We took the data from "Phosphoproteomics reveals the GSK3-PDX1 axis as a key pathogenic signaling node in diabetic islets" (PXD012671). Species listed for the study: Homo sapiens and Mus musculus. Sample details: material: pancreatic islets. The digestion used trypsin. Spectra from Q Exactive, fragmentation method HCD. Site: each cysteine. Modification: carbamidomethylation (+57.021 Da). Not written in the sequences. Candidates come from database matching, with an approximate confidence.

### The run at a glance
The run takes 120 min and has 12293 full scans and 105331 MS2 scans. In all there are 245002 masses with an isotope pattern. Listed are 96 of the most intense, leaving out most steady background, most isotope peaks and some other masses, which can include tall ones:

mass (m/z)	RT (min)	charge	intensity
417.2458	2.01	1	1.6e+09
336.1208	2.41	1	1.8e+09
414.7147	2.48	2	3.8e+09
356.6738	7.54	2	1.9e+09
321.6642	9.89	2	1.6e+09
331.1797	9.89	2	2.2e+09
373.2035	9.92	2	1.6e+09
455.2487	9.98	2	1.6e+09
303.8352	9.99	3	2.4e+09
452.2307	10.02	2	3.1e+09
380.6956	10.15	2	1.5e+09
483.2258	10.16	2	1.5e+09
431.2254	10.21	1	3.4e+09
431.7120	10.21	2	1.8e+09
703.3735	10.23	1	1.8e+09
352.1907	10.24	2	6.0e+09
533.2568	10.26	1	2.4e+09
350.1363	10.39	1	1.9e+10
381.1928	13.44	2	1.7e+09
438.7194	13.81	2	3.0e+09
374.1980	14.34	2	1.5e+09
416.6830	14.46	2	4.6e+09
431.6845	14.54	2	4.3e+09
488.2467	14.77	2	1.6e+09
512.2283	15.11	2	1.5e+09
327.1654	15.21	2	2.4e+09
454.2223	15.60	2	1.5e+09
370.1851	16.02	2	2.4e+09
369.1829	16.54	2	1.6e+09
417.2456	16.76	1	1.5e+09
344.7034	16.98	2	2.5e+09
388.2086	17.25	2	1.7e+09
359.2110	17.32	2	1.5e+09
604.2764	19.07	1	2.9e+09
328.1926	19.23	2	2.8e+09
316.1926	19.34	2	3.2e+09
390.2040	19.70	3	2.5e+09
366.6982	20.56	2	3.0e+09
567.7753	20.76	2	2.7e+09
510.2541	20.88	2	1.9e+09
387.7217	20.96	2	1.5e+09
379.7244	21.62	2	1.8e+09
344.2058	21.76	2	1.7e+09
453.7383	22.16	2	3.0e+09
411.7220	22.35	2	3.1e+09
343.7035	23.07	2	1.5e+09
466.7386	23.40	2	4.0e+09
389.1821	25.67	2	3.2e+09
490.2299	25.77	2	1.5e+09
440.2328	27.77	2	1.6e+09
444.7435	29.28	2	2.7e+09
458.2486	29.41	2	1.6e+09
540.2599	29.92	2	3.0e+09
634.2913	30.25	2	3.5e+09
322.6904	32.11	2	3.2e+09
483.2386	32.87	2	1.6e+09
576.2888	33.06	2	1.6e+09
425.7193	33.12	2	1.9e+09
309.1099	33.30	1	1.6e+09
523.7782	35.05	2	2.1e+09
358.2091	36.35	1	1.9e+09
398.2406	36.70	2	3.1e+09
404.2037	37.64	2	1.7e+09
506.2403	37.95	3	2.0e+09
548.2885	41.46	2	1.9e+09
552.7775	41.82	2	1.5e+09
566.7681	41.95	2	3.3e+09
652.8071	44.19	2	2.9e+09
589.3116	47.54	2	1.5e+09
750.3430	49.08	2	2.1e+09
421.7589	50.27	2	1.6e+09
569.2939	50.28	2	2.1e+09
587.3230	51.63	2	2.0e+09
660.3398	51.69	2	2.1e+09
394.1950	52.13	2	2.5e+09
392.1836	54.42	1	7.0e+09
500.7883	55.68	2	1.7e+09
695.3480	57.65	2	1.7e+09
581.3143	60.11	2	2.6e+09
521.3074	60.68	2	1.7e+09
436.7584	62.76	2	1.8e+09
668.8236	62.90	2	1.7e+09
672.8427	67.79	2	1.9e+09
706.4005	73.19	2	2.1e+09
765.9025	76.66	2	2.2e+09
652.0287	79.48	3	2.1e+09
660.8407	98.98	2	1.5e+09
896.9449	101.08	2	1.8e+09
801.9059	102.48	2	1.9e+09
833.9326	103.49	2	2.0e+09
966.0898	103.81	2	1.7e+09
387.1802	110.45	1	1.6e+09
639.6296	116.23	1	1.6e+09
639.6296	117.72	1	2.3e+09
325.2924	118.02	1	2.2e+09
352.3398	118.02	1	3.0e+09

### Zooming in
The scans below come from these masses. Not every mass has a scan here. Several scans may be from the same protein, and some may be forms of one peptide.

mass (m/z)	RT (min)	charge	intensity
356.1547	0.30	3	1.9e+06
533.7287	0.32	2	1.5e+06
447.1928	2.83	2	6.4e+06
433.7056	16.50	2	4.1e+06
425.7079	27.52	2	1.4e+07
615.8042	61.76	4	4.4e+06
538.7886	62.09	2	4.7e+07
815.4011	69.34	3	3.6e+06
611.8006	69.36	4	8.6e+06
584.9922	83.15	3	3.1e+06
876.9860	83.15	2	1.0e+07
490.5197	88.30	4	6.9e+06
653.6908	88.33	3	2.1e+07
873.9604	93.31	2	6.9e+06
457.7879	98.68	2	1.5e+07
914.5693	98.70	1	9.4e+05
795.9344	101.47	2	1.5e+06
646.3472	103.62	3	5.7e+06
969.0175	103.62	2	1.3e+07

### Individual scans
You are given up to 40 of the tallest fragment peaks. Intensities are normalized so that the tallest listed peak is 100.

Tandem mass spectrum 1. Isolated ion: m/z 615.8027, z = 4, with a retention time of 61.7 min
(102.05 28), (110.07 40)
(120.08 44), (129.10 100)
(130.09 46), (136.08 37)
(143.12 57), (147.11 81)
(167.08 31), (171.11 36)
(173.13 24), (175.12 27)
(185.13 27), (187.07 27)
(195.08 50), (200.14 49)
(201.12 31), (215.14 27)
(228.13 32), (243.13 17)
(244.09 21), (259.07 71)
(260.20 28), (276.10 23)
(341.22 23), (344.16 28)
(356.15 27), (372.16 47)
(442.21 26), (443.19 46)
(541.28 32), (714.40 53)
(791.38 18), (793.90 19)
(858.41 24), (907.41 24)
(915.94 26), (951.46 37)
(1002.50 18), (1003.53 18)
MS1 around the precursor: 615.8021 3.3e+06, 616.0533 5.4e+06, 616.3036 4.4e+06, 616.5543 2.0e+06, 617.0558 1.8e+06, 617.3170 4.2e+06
Top candidate: QM[+15.9949]IAVADENQNHHLEPEEVLK (90%)
Source protein: 45 kDa calcium-binding protein (SDF4, Q9BRK5)
Fragment assignments: 102.05 [immonium E], 110.07 [immonium H], 129.10 [y1-H2O], 130.09 [y1-NH3], 143.12 [internal AV-CO], 147.11 [y1], 171.11 [internal AV], 185.13 [internal IA], 187.07 [internal AD], 215.14 [internal LE-CO], 243.13 [internal LE], 244.09 [internal EN], 259.07 [b2-NH3], 260.20 [y2], 276.10 [b2], 356.15 [internal EPE], 372.16 [b3-NH3], 442.21 [b4-H2O], 443.19 [b4-NH3], 541.28 [b5-H2O], 714.40 [y6], 793.90 [y13(2+)], 858.41 [y14(2+)], 907.41 [y15-NH3(2+)], 915.94 [y15(2+)], 951.46 [y16(2+)]

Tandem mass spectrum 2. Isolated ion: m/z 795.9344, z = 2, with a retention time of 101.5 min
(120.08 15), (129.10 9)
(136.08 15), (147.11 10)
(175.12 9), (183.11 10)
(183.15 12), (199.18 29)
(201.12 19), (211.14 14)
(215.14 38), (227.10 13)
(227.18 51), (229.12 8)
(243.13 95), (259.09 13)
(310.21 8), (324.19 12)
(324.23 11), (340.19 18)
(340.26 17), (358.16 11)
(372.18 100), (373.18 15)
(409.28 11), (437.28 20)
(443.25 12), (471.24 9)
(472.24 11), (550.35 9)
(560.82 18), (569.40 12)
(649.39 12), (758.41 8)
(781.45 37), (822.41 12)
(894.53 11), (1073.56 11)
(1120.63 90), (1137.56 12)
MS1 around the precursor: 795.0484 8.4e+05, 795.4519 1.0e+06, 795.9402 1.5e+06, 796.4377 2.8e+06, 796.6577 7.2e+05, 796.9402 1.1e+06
Top candidate: IEEVPELPLVVED[-18.0106]K (80%) / IEEVPELPLVVE[-18.0106]DK (10%)
Same sequence; the site is what is uncertain.
Source protein: Large ribosomal subunit protein uL4 (RPL4, P36578)
Fragment assignments, assuming the first: 129.10 [y1-H2O], 147.11 [y1], 183.15 [internal LP-CO], 201.12 [internal EV-CO], 211.14 [internal LP], 215.14 [a2], 227.10 [y2-NH3], 229.12 [internal EV], 243.13 [b2], 259.09 [internal EE], 310.21 [internal PLV], 324.23 [internal LPL], 340.19 [internal PEL], 358.16 [internal EEV], 372.18 [b3], 373.18 [y3], 409.28 [internal PLVV], 443.25 [a4], 471.24 [b4], 472.24 [y4], 560.82 [y10(2+)], 649.39 [internal PELPLV], 781.45 [y7], 894.53 [y8], 1120.63 [y10]

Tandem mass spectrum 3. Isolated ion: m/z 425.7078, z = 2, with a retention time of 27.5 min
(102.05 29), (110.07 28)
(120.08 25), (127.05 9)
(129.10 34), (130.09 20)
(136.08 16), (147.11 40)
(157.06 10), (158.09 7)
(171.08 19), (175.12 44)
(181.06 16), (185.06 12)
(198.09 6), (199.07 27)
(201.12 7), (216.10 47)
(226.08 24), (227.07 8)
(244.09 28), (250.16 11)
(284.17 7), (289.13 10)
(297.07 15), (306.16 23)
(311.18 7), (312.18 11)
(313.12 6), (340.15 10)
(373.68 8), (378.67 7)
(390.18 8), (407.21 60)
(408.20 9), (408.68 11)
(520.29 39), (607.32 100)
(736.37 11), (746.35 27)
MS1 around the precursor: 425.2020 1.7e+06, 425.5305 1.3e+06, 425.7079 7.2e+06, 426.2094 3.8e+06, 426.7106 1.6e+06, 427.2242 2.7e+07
Top candidate: NESLTMR (99%)
Source protein: Nuclear mitotic apparatus protein 1 (NUMA1, Q14980)
Fragment assignments: 102.05 [immonium E], 158.09 [y1-NH3], 175.12 [y1], 201.12 [internal SL], 216.10 [a2], 226.08 [b2-H2O], 227.07 [b2-NH3], 244.09 [b2], 289.13 [y2-NH3], 306.16 [y2], 313.12 [b3-H2O], 390.18 [y3-NH3], 407.21 [y3], 520.29 [y4], 607.32 [y5], 736.37 [y6]

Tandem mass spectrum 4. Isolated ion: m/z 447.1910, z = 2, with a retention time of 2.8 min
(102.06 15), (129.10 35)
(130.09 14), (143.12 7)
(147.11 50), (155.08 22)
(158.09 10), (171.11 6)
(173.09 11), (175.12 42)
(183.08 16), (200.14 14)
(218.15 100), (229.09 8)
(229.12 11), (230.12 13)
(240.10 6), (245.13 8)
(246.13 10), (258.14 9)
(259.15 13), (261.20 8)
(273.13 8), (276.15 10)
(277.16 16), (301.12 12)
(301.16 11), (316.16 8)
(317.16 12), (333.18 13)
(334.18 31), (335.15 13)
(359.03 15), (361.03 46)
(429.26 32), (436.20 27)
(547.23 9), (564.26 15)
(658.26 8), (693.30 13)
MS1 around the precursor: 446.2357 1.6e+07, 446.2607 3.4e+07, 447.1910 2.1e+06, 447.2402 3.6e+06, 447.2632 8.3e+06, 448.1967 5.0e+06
Top candidate: EAEQTCR (99%)
Source protein: Nuclear mitotic apparatus protein 1 (NUMA1, Q14980)
Fragment assignments: 102.06 [a1], 158.09 [y1-NH3], 173.09 [a2], 175.12 [y1], 183.08 [b2-H2O], 335.15 [y2], 436.20 [y3], 547.23 [y4-NH3], 564.26 [y4], 693.30 [y5]

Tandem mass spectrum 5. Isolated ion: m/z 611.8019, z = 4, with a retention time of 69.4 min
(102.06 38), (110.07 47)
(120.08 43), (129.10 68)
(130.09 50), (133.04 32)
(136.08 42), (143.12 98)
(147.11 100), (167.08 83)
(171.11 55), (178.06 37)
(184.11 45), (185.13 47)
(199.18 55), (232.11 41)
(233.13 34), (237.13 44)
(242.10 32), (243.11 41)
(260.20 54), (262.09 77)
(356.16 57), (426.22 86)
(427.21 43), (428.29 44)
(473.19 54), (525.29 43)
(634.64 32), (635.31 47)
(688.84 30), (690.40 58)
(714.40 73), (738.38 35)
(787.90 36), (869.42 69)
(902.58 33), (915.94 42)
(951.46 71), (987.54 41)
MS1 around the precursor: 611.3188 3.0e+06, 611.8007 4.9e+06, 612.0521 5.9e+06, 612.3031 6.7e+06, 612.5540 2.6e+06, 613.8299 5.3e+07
Relative to scan 1, this peptide measures about 16.00 Da lighter. Recurring here: that scan's y1, y2, y6, y15(2+) and y16(2+).
Top candidate: QMIAVADENQNHHLEPEEVLK (90%)
Source protein: 45 kDa calcium-binding protein (SDF4, Q9BRK5)
Fragment assignments: 102.06 [immonium E], 110.07 [immonium H], 129.10 [y1-H2O], 130.09 [y1-NH3], 147.11 [y1], 232.11 [a2], 242.10 [b2-H2O], 260.20 [y2], 426.22 [b4-H2O], 525.29 [b5-H2O], 634.64 [y16(3+)], 714.40 [y6], 915.94 [y15(2+)], 951.46 [y16(2+)]

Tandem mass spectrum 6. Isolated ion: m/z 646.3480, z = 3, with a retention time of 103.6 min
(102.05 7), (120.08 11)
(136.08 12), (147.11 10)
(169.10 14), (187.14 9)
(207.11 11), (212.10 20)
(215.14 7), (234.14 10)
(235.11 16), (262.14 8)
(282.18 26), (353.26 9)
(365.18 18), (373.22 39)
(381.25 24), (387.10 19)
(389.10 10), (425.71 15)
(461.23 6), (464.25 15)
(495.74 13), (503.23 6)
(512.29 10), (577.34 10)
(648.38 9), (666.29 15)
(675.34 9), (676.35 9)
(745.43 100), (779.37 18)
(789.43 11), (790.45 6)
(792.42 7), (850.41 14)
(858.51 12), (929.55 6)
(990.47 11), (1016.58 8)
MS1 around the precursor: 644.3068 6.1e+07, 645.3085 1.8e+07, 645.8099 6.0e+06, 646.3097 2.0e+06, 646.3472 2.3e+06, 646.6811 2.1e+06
Top candidate: YAICSALAASALPALVMSK (99%)
Source protein: Large ribosomal subunit protein uL4 (RPL4, P36578)
Fragment assignments: 136.08 [immonium Y], 147.11 [y1], 169.10 [internal PA], 207.11 [a2], 234.14 [y2], 235.11 [b2], 282.18 [internal ALP], 365.18 [y3], 373.22 [y7(2+)], 381.25 [internal PALV], 464.25 [y4], 512.29 [internal PALVM], 577.34 [y5], 666.29 [b6], 745.43 [y7], 779.37 [b7], 850.41 [b8], 858.51 [y8], 929.55 [y9], 990.47 [b10-H2O], 1016.58 [y10]

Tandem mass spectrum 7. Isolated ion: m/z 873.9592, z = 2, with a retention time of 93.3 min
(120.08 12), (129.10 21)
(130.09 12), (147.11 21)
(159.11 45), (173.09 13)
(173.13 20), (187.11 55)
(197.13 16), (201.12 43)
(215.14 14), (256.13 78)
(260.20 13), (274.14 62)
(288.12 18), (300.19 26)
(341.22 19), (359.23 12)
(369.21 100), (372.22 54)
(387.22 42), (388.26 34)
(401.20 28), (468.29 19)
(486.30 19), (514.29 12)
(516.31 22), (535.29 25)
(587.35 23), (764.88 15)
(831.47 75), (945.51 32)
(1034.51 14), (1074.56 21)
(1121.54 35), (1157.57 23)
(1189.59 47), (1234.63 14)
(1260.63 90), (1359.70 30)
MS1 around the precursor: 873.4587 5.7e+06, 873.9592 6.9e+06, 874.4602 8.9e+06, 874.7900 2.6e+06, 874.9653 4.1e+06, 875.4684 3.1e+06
Top candidate: no reliable match

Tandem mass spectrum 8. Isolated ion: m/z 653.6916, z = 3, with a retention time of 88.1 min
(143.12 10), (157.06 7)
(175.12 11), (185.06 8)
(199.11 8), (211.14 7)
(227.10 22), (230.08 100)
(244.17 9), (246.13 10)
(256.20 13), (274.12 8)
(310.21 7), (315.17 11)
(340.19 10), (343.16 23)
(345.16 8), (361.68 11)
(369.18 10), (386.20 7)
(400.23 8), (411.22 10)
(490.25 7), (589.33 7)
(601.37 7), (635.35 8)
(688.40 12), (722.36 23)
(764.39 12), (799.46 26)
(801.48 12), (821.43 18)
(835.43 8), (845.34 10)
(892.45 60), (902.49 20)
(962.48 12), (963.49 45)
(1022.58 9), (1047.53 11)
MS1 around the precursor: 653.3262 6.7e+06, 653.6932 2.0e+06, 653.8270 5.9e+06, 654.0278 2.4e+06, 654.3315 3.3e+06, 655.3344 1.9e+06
Top candidate: GHRIEEVPELPLVVEDK (90%)
Source protein: Large ribosomal subunit protein uL4 (RPL4, P36578)
Fragment assignments: 361.68 [b6(2+)], 400.23 [y7(2+)], 411.22 [b7(2+)], 490.25 [y4], 589.33 [y5], 722.36 [b6], 799.46 [y7], 821.43 [b7], 1047.53 [b9]

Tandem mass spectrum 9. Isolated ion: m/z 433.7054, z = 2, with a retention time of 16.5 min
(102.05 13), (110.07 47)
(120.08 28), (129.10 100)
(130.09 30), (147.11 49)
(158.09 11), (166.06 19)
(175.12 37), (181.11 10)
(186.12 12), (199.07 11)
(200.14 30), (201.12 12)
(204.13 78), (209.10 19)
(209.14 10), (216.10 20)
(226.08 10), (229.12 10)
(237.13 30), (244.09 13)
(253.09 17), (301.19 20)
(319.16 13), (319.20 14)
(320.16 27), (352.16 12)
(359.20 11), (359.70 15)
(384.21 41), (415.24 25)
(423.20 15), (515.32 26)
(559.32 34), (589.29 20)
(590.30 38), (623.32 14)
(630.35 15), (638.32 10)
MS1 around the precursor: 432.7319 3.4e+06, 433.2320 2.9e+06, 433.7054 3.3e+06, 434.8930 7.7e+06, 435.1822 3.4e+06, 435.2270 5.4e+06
Relative to scan 3, the neutral mass is about 16.00 Da heavier. Recurring here: scan 3's b2 and y1. Shifted by that mass: scan 3's y3 to 423.20, y5 to 623.32.
Top candidate: NESLTM[+15.9949]R (90%)
Source protein: Nuclear mitotic apparatus protein 1 (NUMA1, Q14980)
Fragment assignments: 102.05 [immonium E], 158.09 [y1-NH3], 175.12 [y1], 216.10 [a2], 226.08 [b2-H2O], 244.09 [b2], 359.20 [y3-CH4SO], 423.20 [y3], 559.32 [y5-CH4SO], 623.32 [y5]

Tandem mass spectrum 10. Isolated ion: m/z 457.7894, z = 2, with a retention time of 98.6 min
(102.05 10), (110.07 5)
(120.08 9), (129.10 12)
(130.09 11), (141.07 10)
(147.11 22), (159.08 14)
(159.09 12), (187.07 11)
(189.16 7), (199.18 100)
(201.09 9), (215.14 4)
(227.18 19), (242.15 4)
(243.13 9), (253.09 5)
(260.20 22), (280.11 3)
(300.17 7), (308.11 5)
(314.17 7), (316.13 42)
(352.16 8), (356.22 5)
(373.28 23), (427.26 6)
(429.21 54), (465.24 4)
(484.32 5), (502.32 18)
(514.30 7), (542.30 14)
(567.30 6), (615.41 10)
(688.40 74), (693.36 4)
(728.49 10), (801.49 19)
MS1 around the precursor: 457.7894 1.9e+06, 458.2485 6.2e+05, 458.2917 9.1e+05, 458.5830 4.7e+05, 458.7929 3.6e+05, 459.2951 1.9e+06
Top candidate: IIWELIK (90%)
Fragment assignments: 102.05 [immonium E], 129.10 [y1-H2O], 130.09 [y1-NH3], 147.11 [y1], 159.09 [immonium W], 199.18 [a2], 215.14 [internal EL-CO], 227.18 [b2], 243.13 [internal EL], 260.20 [y2], 300.17 [internal IW], 316.13 [internal WE], 356.22 [internal ELI], 373.28 [y3], 429.21 [internal IWE], 502.32 [y4], 514.30 [a4], 542.30 [b4], 688.40 [y5], 801.49 [y6]

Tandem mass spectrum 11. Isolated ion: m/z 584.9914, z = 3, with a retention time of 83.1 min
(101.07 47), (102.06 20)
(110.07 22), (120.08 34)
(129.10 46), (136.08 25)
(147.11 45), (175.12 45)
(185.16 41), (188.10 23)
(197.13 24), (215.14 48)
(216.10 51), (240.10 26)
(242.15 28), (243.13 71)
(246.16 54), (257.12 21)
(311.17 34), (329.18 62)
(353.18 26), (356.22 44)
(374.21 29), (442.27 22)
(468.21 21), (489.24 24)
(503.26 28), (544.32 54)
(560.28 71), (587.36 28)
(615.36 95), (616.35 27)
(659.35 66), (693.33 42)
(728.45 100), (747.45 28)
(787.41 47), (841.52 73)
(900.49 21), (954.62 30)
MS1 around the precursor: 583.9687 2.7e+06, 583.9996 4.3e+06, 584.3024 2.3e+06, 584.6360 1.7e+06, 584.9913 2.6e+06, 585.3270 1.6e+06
Top candidate: LEILQQQLQVANEAR (99%)
Source protein: Nuclear mitotic apparatus protein 1 (NUMA1, Q14980)
Fragment assignments: 101.07 [immonium Q], 102.06 [immonium E], 175.12 [y1], 188.10 [y3(2+)], 215.14 [a2], 243.13 [b2], 246.16 [y2], 356.22 [b3], 489.24 [y4], 560.28 [y5], 659.35 [y6], 787.41 [y7], 900.49 [y8]
Likely also present: NTLLIAGLQAR (2+, m/z 585.35): 216.10 [b2], 329.18 [b3], 374.21 [y3], 442.27 [b4], 544.32 [y5], 615.36 [y6], 728.45 [y7], 841.52 [y8]

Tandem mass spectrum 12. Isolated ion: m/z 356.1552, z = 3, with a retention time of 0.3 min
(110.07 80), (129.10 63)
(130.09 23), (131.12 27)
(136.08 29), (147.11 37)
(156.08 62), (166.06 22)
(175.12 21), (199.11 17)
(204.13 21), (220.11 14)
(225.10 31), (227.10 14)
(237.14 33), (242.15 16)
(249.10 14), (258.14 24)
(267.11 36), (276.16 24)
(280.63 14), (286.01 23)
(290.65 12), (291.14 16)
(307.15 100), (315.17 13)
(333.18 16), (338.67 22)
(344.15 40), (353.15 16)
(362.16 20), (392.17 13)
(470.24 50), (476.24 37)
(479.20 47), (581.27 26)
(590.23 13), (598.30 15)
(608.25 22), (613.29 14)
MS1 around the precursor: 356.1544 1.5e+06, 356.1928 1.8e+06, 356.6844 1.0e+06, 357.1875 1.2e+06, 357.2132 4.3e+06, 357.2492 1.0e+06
Top candidate: SHHPESGCR (99%)
Source protein: Ceramide-1-phosphate transfer protein (CPTP, Q5TA50)
Fragment assignments: 110.07 [immonium H], 175.12 [y1], 225.10 [b2], 344.15 [b3-H2O], 353.15 [y6(2+)], 362.16 [b3], 392.17 [y3], 479.20 [y4], 590.23 [y5-H2O], 608.25 [y5]

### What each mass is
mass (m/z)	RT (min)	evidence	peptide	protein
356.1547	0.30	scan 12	SHHPESGCR	CPTP
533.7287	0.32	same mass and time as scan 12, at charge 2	SHHPESGCR	CPTP
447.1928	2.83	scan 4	EAEQTCR	NUMA1
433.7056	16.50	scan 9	NESLTM[+15.9949]R	NUMA1
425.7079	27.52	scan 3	NESLTMR	NUMA1
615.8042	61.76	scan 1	QM[+15.9949]IAVADENQNHHLEPEEVLK	SDF4
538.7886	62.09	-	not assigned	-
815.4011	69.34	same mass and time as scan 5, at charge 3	QMIAVADENQNHHLEPEEVLK	SDF4
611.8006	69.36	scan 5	QMIAVADENQNHHLEPEEVLK	SDF4
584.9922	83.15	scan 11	LEILQQQLQVANEAR	NUMA1
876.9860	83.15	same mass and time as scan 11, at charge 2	LEILQQQLQVANEAR	NUMA1
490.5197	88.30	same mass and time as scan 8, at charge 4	GHRIEEVPELPLVVEDK	RPL4
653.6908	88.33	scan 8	GHRIEEVPELPLVVEDK	RPL4
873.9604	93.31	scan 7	not assigned	-
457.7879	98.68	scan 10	IIWELIK	-
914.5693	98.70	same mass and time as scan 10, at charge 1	IIWELIK	-
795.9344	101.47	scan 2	IEEVPELPLVVED[-18.0106]K (site uncertain)	RPL4
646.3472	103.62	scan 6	YAICSALAASALPALVMSK	RPL4
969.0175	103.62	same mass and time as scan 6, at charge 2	YAICSALAASALPALVMSK	RPL4

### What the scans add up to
- Scans 2, 6 and 8: 3 peptides of Large ribosomal subunit protein uL4 (RPL4, P36578). These scans cover residues 122-157 of its 427 residues.
- Scans 3, 4, 9 and 11: 3 peptides of Nuclear mitotic apparatus protein 1 (NUMA1, Q14980). These scans cover residues 285-291, 617-631 and 1668-1674 of its 2115 residues.